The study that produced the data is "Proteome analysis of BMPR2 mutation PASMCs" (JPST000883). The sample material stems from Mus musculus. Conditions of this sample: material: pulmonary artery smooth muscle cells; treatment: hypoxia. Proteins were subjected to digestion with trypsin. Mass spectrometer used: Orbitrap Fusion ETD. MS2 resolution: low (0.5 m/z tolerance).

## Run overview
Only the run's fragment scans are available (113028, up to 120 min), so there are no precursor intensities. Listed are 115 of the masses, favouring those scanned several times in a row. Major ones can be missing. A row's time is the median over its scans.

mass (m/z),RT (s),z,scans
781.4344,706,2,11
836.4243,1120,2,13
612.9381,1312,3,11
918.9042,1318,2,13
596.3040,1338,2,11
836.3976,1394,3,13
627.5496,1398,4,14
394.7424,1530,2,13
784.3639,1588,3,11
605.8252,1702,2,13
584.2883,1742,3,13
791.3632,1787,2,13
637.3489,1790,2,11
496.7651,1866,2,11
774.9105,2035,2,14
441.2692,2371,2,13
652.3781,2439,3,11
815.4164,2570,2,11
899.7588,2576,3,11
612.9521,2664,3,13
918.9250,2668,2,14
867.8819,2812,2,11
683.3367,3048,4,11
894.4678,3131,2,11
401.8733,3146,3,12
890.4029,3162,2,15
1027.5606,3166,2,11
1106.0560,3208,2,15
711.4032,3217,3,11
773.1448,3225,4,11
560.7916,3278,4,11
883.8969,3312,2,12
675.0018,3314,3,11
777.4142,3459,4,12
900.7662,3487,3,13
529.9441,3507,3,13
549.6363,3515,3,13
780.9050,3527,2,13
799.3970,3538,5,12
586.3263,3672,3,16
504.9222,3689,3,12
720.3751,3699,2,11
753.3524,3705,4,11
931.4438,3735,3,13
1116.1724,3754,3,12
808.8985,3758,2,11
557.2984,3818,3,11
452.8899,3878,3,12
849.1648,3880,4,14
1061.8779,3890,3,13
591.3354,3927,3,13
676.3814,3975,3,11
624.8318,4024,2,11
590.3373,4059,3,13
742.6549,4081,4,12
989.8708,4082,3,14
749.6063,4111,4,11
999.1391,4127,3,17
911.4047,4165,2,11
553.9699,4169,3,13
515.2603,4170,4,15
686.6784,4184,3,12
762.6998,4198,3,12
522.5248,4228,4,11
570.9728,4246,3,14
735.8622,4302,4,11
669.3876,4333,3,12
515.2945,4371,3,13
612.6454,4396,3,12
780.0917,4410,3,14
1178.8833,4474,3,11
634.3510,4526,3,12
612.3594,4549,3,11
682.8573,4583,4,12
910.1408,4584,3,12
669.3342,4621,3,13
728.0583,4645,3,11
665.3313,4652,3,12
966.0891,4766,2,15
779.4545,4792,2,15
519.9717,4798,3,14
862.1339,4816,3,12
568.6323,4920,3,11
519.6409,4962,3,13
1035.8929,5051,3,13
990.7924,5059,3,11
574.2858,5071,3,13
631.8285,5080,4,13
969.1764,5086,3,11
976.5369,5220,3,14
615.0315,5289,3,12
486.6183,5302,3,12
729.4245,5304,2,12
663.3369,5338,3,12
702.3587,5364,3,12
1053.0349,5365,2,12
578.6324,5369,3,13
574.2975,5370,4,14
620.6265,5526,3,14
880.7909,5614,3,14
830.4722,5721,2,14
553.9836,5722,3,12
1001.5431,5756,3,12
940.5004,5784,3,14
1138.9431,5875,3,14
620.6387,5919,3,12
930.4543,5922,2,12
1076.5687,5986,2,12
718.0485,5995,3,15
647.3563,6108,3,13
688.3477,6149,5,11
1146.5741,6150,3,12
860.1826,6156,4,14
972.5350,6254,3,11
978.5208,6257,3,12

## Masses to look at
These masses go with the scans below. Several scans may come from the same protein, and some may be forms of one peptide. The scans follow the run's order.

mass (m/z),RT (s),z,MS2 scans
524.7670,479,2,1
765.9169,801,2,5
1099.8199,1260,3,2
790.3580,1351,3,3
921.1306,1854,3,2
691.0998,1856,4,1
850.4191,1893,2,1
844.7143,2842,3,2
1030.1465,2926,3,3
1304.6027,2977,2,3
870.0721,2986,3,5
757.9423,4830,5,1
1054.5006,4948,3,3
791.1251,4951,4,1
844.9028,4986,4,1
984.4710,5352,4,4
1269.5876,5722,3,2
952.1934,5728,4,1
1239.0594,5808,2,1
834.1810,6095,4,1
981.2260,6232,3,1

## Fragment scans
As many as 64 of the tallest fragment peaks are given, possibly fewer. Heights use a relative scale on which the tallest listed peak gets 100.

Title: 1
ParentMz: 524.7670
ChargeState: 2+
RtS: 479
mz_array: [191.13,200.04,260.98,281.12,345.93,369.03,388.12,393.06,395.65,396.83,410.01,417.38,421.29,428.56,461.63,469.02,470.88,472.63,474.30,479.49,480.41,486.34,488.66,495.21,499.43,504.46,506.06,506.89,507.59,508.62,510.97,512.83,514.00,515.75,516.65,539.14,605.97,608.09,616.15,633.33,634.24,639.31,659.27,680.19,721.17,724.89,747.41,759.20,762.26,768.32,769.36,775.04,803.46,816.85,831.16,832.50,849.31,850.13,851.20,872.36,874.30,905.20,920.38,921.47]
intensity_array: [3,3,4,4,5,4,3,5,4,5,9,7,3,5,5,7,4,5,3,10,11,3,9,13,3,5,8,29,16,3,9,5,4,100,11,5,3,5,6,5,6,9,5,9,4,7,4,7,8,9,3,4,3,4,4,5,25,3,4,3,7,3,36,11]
Call: unassigned

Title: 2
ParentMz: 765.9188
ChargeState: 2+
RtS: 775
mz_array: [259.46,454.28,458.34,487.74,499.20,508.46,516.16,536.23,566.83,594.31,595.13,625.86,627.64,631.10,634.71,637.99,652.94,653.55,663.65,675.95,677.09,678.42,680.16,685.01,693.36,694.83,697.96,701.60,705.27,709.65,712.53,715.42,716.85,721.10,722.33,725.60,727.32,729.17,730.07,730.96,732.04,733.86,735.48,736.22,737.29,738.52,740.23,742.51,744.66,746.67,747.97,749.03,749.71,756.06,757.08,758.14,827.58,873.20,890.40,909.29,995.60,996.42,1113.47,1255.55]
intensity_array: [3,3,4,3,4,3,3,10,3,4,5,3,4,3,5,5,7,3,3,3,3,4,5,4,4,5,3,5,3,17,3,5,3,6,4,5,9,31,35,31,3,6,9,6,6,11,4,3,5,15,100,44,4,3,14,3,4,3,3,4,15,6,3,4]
Call: LLDGHPAPASPAKEK, 99%
Assigned peaks: {"730.07": "y(7)", "995.60": "y(10)", "709.65": "y(14)²⁺", "536.23": "b(5)", "1255.55": "b(13)", "757.08": "prec-H2O²⁺", "996.42": "y(10) 13C"}

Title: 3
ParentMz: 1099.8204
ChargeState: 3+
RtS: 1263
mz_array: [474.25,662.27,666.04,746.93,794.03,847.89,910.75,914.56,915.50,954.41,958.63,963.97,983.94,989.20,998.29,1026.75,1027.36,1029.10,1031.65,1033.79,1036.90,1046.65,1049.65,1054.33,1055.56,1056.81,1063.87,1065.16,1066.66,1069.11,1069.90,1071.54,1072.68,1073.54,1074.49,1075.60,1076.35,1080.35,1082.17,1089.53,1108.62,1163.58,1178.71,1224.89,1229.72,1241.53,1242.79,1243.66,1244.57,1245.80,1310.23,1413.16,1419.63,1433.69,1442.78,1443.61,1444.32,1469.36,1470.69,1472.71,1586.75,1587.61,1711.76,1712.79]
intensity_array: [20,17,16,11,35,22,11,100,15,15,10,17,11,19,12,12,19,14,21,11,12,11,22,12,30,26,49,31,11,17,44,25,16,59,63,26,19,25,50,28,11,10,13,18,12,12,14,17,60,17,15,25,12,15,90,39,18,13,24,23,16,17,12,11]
Call: GNNGAP[+15.9949]GNDGAKGDTGAP[+15.9949]GAP[+15.9949]GSQGAP[+15.9949]GLQGMP[+15.9949]GER, 40%
Assigned peaks: {"474.25": "y(4)", "662.27": "y(6)", "1073.54": "y(10)", "1586.75": "y(16)", "794.03": "y(16)²⁺", "914.56": "y(19)²⁺", "1029.10": "y(22)²⁺", "1442.78": "y(31)²⁺", "1241.53": "b(14)", "1470.69": "b(17)", "1711.76": "b(20)", "1055.56": "y(10)-H2O", "1469.36": "b(33)²⁺ or y(32)-H2O²⁺", "1587.61": "y(16) 13C", "1712.79": "b(20) 13C"}

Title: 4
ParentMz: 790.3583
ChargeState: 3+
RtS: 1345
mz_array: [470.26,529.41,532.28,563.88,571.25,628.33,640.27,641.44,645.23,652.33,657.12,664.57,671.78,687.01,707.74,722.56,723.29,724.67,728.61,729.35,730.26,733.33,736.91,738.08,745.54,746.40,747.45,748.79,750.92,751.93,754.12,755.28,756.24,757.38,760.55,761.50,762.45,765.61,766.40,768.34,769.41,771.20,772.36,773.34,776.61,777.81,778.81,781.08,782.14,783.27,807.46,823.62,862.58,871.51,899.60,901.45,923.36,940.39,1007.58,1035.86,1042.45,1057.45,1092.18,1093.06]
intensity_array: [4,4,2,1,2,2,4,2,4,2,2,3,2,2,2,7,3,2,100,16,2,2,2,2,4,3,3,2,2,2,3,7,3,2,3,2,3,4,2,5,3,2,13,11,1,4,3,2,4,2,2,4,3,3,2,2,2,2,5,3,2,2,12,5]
Call: SAGDASHEGGGAEDAAGPRDAEITK, 90%
Assigned peaks: {"1057.45": "y(10)", "722.56": "y(14)²⁺", "755.28": "b(8)", "756.24": "b(8) 13C"}

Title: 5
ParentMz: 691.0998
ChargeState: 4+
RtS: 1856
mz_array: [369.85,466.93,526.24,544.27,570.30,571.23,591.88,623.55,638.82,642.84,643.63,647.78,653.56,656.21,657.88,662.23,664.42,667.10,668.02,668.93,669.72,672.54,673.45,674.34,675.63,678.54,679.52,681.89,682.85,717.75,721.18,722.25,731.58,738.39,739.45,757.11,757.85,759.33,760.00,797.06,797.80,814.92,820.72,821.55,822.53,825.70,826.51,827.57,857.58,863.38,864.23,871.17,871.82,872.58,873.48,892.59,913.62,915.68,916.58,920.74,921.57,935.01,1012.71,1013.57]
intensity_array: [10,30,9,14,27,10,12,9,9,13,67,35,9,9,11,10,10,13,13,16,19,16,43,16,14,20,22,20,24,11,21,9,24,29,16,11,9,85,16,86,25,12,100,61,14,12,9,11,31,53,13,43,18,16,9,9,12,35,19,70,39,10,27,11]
Call: SSQALNEEESERKLLDGHPAPASPAK, 90%
Assigned peaks: {"570.30": "y(6)", "738.39": "y(8)", "466.93": "y(10)²⁺", "759.33": "y(21)³⁺", "797.06": "y(22)³⁺", "820.72": "y(23)³⁺", "863.38": "y(24)³⁺", "915.68": "b(16)²⁺", "1012.71": "b(18)²⁺", "571.23": "y(6) 13C", "739.45": "y(8) 13C"}

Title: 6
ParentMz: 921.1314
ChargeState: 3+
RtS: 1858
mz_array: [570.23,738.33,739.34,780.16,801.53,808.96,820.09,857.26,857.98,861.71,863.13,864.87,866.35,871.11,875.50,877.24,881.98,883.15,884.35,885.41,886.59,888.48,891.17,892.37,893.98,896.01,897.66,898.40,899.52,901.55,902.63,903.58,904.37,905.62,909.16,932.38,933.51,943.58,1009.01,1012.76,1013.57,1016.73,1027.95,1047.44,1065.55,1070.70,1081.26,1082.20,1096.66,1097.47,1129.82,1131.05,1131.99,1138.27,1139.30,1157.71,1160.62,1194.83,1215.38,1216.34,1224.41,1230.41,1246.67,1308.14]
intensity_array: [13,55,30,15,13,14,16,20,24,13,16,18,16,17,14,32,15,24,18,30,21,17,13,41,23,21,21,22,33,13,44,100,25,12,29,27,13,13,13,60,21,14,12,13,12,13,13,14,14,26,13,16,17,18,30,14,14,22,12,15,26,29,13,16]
The same neutral mass as scan 5, in a different charge state and at about the same time. Shared peaks include scan 5's b(18)²⁺, y(6) and y(8).
Call: SSQALNEEESERKLLDGHPAPASPAK, 99%
Assigned peaks: {"570.23": "y(6)", "738.33": "y(8)", "875.50": "y(9)", "932.38": "y(10)", "1047.44": "y(11)", "1160.62": "y(12)", "1016.73": "y(19)²⁺", "1081.26": "y(20)²⁺", "1138.27": "y(21)²⁺", "1194.83": "y(22)²⁺", "1230.41": "y(23)²⁺", "892.37": "y(25)³⁺", "801.53": "b(14)²⁺", "857.98": "b(15)²⁺", "1012.76": "b(18)²⁺", "1096.66": "b(20)²⁺", "1224.41": "b(23)²⁺", "1308.14": "b(25)²⁺", "739.34": "y(8) 13C", "933.51": "y(10) 13C"}

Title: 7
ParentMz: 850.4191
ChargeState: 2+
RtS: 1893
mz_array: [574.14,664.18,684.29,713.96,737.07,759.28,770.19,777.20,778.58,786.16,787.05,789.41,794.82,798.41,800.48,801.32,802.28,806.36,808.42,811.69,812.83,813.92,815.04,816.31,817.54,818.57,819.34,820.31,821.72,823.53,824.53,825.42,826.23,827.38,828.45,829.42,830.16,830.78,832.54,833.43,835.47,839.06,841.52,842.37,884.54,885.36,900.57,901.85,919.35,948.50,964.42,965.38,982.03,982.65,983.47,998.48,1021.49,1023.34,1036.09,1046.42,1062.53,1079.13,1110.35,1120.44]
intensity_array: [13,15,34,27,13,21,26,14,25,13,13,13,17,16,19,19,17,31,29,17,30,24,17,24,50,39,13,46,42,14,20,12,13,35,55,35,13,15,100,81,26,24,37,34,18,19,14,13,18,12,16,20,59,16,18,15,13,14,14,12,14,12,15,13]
Call: WSSNDKQGLSYSSLK, 90%
Assigned peaks: {"684.29": "y(6)", "982.65": "y(9)", "885.36": "b(8)-H2O", "998.48": "b(9)-H2O", "841.52": "prec-H2O²⁺"}

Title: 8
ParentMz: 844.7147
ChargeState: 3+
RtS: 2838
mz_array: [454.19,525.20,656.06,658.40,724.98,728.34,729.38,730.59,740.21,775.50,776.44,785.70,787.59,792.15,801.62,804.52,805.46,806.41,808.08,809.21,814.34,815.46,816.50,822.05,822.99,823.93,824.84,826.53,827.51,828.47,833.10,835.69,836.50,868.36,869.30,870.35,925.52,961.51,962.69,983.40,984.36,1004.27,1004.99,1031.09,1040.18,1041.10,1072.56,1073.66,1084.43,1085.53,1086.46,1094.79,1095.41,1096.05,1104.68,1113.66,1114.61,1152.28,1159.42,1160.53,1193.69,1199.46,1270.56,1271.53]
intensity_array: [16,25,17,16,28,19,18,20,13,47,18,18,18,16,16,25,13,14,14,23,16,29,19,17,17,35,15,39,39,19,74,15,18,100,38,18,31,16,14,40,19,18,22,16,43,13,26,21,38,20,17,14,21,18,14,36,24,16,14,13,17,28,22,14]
Call: TELPQKEVFSSSDTDPDMAFC[+57.0215]K, 99%
Assigned peaks: {"454.19": "y(3)", "525.20": "y(4)", "868.36": "y(7)", "983.40": "y(8)", "1084.43": "y(9)", "1199.46": "y(10)", "804.52": "y(14)²⁺", "826.53": "b(7)", "925.52": "b(8)", "1072.56": "b(9)", "724.98": "b(13)²⁺", "775.50": "b(14)²⁺", "833.10": "b(15)²⁺", "1040.18": "b(19)²⁺", "1113.66": "b(20)²⁺", "1193.69": "b(21)²⁺", "823.93": "b(15)-H2O²⁺", "1031.09": "b(19)-H2O²⁺", "1104.68": "b(20)-H2O²⁺", "730.59": "y(19)³⁺ or y(13)²⁺", "869.30": "y(7) 13C", "984.36": "y(8) 13C", "1073.66": "b(9) 13C", "1085.53": "y(9) 13C"}

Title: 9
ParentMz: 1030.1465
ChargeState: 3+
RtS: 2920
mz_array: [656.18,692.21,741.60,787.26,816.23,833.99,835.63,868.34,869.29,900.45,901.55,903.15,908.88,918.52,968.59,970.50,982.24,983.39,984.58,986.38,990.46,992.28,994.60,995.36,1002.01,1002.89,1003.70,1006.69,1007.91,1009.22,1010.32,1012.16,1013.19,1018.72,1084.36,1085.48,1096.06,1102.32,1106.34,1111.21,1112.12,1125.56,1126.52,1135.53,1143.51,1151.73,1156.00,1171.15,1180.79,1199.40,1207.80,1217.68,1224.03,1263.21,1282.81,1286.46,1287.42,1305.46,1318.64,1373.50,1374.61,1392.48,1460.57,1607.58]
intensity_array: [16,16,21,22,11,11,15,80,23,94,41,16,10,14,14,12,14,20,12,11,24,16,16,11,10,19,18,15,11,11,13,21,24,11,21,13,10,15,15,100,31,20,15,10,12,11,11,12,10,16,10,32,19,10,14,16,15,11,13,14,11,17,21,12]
Relative to scan 8, this peptide measures about 556.30 Da heavier. Recurring here: scan 8's y(7), y(8), y(9) and y(10). Moved by the same mass, divided by the ion's charge: scan 8's b(13)²⁺ to 1002.89 (b(18)²⁺ here), b(15)²⁺ to 1111.21 (b(20)²⁺ here).
Call: GETLRTELPQKEVFSSSDTDPDMAFC[+57.0215]K, 99%
Assigned peaks: {"656.18": "y(5)", "868.34": "y(7)", "983.39": "y(8)", "1084.36": "y(9)", "1199.40": "y(10)", "1286.46": "y(11)", "1373.50": "y(12)", "1460.57": "y(13)", "1607.58": "y(14)", "918.52": "y(16)²⁺", "1151.73": "y(20)²⁺", "900.45": "b(8)", "1125.56": "b(10)", "741.60": "b(13)²⁺", "1002.89": "b(18)²⁺", "1111.21": "b(20)²⁺", "1282.81": "b(23)²⁺", "869.29": "y(7) 13C", "901.55": "b(8) 13C", "984.58": "y(8) 13C", "1085.48": "y(9) 13C", "1126.52": "b(10) 13C", "1287.42": "y(11) 13C", "1374.61": "y(12) 13C"}

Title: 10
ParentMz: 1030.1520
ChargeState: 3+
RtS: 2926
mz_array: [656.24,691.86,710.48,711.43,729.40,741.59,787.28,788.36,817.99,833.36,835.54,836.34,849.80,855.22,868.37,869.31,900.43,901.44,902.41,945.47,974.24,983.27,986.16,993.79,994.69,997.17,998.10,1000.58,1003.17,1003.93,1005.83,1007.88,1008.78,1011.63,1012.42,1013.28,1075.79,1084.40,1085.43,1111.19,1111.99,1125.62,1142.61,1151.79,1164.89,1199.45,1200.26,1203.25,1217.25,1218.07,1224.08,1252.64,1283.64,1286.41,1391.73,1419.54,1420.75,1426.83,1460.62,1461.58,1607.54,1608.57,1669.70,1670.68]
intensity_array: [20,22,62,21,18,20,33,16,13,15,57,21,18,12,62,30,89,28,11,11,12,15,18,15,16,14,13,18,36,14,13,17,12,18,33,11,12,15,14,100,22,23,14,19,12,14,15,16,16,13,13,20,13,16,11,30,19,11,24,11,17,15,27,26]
The same precursor as scan 9 and at about the same time. Recurring here: scan 9's y(7), y(8), y(9), y(10), y(11), y(13), y(14) and y(20)²⁺.
Call: GETLRTELPQKEVFSSSDTDPDMAFC[+57.0215]K, 90%
Assigned peaks: {"656.24": "y(5)", "868.37": "y(7)", "983.27": "y(8)", "1084.40": "y(9)", "1199.45": "y(10)", "1286.41": "y(11)", "1460.62": "y(13)", "1607.54": "y(14)", "1151.79": "y(20)²⁺", "787.28": "b(7)", "900.43": "b(8)", "1125.62": "b(10)", "691.86": "b(12)²⁺", "741.59": "b(13)²⁺", "945.47": "b(17)²⁺", "1003.17": "b(18)²⁺", "1111.19": "b(20)²⁺", "1217.25": "b(22)²⁺", "1391.73": "b(25)²⁺", "788.36": "b(7) 13C", "869.31": "y(7) 13C", "901.44": "b(8) 13C", "1461.58": "y(13) 13C", "1608.57": "y(14) 13C"}

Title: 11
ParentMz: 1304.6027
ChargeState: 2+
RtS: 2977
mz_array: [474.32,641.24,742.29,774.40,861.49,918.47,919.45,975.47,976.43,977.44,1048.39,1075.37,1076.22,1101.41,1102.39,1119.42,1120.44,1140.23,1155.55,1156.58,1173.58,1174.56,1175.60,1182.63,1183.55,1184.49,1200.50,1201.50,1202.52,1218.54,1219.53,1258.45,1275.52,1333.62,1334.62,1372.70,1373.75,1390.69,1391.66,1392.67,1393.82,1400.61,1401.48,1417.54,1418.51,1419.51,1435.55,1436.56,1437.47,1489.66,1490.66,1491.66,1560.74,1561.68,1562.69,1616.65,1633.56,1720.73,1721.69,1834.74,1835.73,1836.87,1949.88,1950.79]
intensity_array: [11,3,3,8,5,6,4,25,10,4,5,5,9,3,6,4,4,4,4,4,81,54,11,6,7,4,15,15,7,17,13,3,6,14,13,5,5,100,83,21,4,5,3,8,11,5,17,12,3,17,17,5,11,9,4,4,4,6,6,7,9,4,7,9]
Call: AAGAM[+15.9949]AGAAGGSGAGGSGGASGSGPSGLGSGSKK, 60%
Assigned peaks: {"1333.62": "y(16)", "1390.69": "y(17)", "1218.54": "b(17)", "1275.52": "b(18)", "1372.70": "y(17)-H2O", "1200.50": "b(17)-H2O", "1616.65": "b(23)-H2O", "774.40": "a(11)", "861.49": "a(12)", "918.47": "a(13)", "1219.53": "b(17) 13C", "1334.62": "y(16) 13C", "1391.66": "y(17) 13C"}

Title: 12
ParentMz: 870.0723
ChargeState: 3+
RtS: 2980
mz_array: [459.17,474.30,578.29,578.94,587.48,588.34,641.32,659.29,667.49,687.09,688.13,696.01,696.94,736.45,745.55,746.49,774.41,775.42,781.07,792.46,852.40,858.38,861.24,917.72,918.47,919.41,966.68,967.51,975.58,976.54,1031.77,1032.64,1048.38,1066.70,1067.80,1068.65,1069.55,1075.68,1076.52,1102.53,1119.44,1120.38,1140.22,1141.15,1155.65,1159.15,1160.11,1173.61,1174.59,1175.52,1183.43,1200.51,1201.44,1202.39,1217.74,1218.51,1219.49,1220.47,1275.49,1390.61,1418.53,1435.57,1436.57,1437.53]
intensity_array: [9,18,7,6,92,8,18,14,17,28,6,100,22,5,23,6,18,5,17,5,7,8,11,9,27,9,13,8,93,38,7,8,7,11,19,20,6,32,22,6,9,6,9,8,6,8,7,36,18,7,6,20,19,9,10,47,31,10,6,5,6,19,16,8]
Call: AAGAM[+15.9949]AGAAGGSGAGGSGGASGSGPSGLGSGSKK, 60%
Assigned peaks: {"917.72": "y(10)", "459.17": "y(10)²⁺", "1390.61": "y(17)", "696.01": "y(17)²⁺", "641.32": "y(25)³⁺", "1218.51": "b(17)", "1275.49": "b(18)", "687.09": "y(17)-H2O²⁺", "1200.51": "b(17)-H2O", "918.47": "a(13)", "745.55": "b(10) or b(21)²⁺", "774.41": "b(22)²⁺ or a(11)", "1201.44": "b(17)-H2O 13C", "1219.49": "b(17) 13C"}

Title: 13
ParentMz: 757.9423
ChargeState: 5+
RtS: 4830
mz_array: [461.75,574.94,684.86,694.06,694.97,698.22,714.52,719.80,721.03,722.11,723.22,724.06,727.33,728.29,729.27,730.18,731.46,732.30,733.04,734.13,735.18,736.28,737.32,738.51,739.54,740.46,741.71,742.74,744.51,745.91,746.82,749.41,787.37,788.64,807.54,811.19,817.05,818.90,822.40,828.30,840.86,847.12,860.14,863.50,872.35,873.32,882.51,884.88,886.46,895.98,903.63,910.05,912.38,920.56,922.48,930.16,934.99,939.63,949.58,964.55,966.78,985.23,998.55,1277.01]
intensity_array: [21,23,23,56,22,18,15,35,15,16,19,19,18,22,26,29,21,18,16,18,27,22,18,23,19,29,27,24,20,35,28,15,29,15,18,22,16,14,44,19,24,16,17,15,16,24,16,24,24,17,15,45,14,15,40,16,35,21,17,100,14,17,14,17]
Call: DASSYLMMEHVSGALSDLSFGEAPAAPQPSMSSEER as its M+1 isotope, 85%
Assigned peaks: {"922.48": "y(8)", "694.06": "y(13)²⁺", "822.40": "y(16)²⁺", "939.63": "y(18)²⁺"}

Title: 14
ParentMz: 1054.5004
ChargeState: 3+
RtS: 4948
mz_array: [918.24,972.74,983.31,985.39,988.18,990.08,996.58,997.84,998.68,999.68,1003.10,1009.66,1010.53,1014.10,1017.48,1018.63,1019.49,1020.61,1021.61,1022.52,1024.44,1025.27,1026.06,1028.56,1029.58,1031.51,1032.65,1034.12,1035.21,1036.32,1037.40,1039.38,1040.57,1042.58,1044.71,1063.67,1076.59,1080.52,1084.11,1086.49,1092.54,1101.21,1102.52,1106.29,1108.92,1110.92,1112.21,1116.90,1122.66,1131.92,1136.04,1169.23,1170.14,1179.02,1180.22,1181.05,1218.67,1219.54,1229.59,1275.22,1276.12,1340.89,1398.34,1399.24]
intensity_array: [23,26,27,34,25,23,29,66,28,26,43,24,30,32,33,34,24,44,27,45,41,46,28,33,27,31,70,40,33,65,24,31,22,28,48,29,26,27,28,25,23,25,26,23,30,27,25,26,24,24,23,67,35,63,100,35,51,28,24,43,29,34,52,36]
Call: LGPVDMLVNC[+57.0215]AGTSMSGKFEELEVSSFEK, 90%
Assigned peaks: {"996.58": "y(18)²⁺", "1112.21": "y(20)²⁺", "1218.67": "y(22)²⁺", "1275.22": "y(23)²⁺", "1340.89": "y(24)²⁺", "1398.34": "y(25)²⁺", "1169.23": "y(21)²⁺ or b(22)²⁺"}

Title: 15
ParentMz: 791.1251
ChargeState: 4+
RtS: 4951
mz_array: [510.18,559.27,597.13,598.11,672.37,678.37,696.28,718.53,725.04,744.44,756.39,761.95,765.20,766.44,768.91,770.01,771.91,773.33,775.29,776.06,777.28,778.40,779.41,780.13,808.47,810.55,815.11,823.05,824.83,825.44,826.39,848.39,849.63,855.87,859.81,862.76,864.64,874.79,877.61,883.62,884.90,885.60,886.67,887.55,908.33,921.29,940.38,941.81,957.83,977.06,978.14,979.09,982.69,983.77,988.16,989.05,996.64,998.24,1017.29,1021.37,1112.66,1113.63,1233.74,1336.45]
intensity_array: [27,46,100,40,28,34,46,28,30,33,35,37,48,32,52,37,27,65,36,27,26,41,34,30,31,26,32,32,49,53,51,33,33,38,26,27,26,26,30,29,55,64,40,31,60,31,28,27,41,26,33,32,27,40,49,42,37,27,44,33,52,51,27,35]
Call: LGPVDMLVNC[+57.0215]AGTSMSGKFEELEVSSFEK, 90%
Assigned peaks: {"510.18": "y(4)", "597.13": "y(5)", "696.28": "y(6)", "672.37": "y(11)²⁺", "996.64": "y(18)²⁺", "983.77": "b(19)²⁺", "1112.66": "b(21)²⁺", "1233.74": "b(23)²⁺", "825.44": "y(7) or b(8)", "598.11": "y(5) 13C"}

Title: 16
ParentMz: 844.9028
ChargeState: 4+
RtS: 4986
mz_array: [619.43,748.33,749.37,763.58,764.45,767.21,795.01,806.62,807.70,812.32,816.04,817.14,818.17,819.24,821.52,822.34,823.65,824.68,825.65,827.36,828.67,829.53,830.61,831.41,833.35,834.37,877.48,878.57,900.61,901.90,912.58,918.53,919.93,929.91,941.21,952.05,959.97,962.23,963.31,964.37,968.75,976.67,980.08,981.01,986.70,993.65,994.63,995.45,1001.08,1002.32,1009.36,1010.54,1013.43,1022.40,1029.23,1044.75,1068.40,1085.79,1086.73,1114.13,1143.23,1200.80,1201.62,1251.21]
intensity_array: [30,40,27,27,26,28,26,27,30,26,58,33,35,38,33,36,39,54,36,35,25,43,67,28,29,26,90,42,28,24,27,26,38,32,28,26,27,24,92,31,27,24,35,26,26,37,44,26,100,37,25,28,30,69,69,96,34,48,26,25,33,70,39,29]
Call: AFKTEWEALELTDHQWALDDVEEELMAR as its M+1 isotope, 99%
Assigned peaks: {"619.43": "y(5)", "748.33": "y(6)", "877.48": "y(7)", "963.31": "b(8)", "900.61": "b(15)²⁺", "993.65": "b(16)²⁺", "1143.23": "b(19)²⁺", "1200.80": "b(20)²⁺", "1029.23": "b(17)²⁺ or y(17)²⁺", "1085.79": "b(18)²⁺ or y(18)²⁺", "878.57": "y(7) 13C", "964.37": "b(8) 13C"}

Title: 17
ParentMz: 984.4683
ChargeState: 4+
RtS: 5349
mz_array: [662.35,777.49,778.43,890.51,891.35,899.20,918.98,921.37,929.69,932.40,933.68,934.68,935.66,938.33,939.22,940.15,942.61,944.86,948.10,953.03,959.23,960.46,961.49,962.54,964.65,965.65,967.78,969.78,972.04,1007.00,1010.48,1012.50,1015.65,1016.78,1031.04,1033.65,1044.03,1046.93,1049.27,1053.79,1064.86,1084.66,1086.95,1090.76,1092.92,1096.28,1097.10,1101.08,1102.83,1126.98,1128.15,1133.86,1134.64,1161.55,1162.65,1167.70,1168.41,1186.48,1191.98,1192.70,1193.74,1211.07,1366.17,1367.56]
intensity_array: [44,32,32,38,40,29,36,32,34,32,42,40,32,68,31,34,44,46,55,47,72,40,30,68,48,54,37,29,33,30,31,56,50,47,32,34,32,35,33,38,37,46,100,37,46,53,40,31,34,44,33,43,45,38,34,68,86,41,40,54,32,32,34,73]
Call: KHVWFGESMTDGFPFEYGSEGSDPADVAIQLTFLR as its M+1 isotope, 80%
Assigned peaks: {"777.49": "y(6)", "890.51": "y(7)", "1084.66": "y(20)²⁺", "1366.17": "y(25)²⁺"}

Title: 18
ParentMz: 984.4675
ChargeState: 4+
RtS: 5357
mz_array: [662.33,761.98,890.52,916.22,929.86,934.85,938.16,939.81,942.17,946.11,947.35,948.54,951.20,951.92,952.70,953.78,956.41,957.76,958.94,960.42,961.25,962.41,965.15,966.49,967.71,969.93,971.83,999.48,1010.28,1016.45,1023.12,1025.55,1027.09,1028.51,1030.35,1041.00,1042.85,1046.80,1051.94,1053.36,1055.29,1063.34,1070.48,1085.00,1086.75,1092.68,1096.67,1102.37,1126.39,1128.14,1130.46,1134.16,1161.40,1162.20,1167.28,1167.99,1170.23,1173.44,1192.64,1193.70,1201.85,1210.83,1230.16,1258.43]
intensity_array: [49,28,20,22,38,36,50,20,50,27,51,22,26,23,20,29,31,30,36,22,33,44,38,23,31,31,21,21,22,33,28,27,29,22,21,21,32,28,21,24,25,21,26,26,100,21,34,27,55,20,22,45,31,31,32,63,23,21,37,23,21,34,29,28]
Call: unknown

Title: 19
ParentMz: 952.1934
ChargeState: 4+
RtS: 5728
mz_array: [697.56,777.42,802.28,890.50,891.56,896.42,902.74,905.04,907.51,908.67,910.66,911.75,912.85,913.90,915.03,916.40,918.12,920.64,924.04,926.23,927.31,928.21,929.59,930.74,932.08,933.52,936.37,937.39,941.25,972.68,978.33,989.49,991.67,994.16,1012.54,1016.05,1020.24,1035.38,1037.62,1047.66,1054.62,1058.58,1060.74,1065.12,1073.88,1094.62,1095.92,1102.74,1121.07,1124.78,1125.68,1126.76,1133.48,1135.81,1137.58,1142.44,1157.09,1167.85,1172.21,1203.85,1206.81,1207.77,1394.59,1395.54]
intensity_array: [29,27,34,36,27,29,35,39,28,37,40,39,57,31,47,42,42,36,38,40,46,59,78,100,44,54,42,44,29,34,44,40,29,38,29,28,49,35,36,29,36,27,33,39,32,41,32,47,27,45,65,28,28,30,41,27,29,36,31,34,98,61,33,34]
Call: HVWFGESMTDGFPFEYGSEGSDPADVAIQLTFLR, 60%
Assigned peaks: {"777.42": "y(6)", "890.50": "y(7)", "1060.74": "y(9)", "1020.24": "y(19)²⁺", "1206.81": "y(22)²⁺", "1394.59": "b(12)", "1102.74": "b(19)²⁺", "1395.54": "b(12) 13C"}

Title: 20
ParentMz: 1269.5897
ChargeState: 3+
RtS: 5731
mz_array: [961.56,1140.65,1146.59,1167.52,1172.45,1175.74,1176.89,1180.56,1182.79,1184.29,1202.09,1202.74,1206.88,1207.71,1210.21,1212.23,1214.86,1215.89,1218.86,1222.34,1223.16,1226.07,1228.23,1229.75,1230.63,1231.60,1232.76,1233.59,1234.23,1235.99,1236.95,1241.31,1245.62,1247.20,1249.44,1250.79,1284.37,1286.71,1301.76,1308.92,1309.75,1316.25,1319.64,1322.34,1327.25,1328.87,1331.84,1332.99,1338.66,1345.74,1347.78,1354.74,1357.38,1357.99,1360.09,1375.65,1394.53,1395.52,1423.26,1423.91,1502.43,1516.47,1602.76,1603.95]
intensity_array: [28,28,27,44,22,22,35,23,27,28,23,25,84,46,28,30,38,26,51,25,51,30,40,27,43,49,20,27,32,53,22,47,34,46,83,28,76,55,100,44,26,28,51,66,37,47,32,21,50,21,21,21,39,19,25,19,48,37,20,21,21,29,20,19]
Call: HVWFGESMTDGFPFEYGSEGSDPADVAIQLTFLR as its M+1 isotope, 40%
Assigned peaks: {"961.56": "y(8)", "1175.74": "y(10)", "1602.76": "y(15)", "1206.88": "y(22)²⁺", "1308.92": "y(24)²⁺", "1394.53": "b(12)", "1316.25": "b(24)²⁺", "1423.26": "b(26)²⁺", "1172.45": "b(10)-H2O", "1395.52": "b(12) 13C", "1603.95": "y(15) 13C"}

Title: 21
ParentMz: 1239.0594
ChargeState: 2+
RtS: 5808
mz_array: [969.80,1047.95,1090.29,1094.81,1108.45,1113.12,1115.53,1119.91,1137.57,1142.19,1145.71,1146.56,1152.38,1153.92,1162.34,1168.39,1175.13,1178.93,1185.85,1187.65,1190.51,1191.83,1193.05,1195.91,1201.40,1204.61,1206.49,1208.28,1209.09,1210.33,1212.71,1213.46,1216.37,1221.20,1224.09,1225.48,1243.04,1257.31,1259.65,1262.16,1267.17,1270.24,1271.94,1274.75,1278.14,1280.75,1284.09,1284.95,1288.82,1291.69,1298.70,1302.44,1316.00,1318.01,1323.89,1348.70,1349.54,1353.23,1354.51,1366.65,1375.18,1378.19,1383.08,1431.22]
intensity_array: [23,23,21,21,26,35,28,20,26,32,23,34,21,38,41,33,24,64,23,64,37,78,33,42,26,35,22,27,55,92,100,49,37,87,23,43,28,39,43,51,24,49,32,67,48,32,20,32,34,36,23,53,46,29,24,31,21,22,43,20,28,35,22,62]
Call: no reliable match

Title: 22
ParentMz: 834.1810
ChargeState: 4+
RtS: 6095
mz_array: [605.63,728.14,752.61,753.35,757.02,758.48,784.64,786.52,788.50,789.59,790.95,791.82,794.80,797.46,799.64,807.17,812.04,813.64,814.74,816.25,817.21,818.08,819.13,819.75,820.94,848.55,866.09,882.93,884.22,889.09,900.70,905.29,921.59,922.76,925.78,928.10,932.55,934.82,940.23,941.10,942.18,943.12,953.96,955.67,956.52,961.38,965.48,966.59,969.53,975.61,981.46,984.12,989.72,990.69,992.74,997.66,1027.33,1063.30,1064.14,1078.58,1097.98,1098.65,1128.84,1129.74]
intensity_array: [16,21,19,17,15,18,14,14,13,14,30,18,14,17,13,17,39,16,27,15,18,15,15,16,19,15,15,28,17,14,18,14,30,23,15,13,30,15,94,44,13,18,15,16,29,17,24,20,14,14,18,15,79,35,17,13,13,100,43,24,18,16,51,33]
Call: YADQKDMIIMFVDSYDVILASSPTELLKK, 90%
Assigned peaks: {"940.23": "y(17)²⁺", "989.72": "y(18)²⁺", "1063.30": "y(19)²⁺", "1128.84": "y(20)²⁺", "965.48": "b(8)", "1078.58": "b(9)"}

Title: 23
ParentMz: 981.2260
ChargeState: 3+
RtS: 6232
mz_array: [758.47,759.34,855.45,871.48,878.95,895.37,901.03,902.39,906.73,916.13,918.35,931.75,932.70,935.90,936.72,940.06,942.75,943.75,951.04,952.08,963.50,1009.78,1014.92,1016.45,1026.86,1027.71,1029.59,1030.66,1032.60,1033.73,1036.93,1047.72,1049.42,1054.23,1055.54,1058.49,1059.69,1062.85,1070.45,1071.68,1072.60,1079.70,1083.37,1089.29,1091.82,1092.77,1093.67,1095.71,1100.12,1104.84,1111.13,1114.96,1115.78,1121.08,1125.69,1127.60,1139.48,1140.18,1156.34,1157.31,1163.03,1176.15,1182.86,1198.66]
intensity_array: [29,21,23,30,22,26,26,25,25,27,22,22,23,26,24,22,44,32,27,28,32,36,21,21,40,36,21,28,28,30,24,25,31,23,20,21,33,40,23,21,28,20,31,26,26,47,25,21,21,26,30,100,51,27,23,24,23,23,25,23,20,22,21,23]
Call: LSGQVSCLLLLACIATAAAATVLGVNSLIR, 45%
Assigned peaks: {"758.47": "y(7)", "871.48": "y(8)", "1127.60": "b(11)", "1198.66": "b(12)", "1092.77": "b(23)²⁺", "1121.08": "b(24)²⁺"}

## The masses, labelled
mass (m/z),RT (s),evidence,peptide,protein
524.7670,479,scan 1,unknown,-
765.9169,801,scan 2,LLDGHPAPASPAKEK,Tmem176b
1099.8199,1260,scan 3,GNNGAP[+15.9949]GNDGAKGDTGAP[+15.9949]GAP[+15.9949]GSQGAP[+15.9949]GLQGMP[+15.9949]GER (only a guess),"Col1a1, if the peptide is right"
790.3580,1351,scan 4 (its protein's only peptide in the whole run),SAGDASHEGGGAEDAAGPRDAEITK,Fmn2 (rests on one peptide)
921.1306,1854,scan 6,SSQALNEEESERKLLDGHPAPASPAK,Tmem176b
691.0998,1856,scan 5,SSQALNEEESERKLLDGHPAPASPAK,Tmem176b
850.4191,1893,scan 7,WSSNDKQGLSYSSLK,Il1rap
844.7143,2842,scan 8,TELPQKEVFSSSDTDPDMAFC[+57.0215]K,Plod3
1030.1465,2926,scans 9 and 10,GETLRTELPQKEVFSSSDTDPDMAFC[+57.0215]K,Plod3
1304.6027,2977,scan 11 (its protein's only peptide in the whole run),AAGAM[+15.9949]AGAAGGSGAGGSGGASGSGPSGLGSGSKK (uncertain),"Dmrt1, if the peptide is right (rests on one peptide)"
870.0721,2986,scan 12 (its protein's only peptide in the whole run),AAGAM[+15.9949]AGAAGGSGAGGSGGASGSGPSGLGSGSKK (uncertain),"Dmrt1, if the peptide is right (rests on one peptide)"
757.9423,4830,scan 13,DASSYLMMEHVSGALSDLSFGEAPAAPQPSMSSEER as its M+1 isotope,Gyg1
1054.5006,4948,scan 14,LGPVDMLVNC[+57.0215]AGTSMSGKFEELEVSSFEK,Kdsr
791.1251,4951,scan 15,LGPVDMLVNC[+57.0215]AGTSMSGKFEELEVSSFEK,Kdsr
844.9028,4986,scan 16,AFKTEWEALELTDHQWALDDVEEELMAR as its M+1 isotope,Emc3
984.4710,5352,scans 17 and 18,KHVWFGESMTDGFPFEYGSEGSDPADVAIQLTFLR as its M+1 isotope (uncertain),"Col1a1, if the peptide is right"
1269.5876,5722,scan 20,HVWFGESMTDGFPFEYGSEGSDPADVAIQLTFLR as its M+1 isotope (only a guess),"Col1a1, if the peptide is right"
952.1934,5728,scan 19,HVWFGESMTDGFPFEYGSEGSDPADVAIQLTFLR (uncertain),"Col1a1, if the peptide is right"
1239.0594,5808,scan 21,unknown,-
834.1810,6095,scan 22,YADQKDMIIMFVDSYDVILASSPTELLKK,Plod3
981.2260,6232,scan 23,LSGQVSCLLLLACIATAAAATVLGVNSLIR (only a guess),"Tmem176b, if the peptide is right"

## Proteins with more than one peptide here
- Scans 2, 5 and 6: 2 peptides of Transmembrane protein 176B (Tmem176b, Q9R1Q6). These scans cover residues 231-258 of its 263 residues. Scan 23 may belong here too.
- Scans 8, 9, 10 and 22: 3 peptides of Multifunctional procollagen lysine hydroxylase and glycosyltransferase LH3 (Plod3, Q9R0E1). These scans cover residues 103-131 and 472-498 of its 741 residues.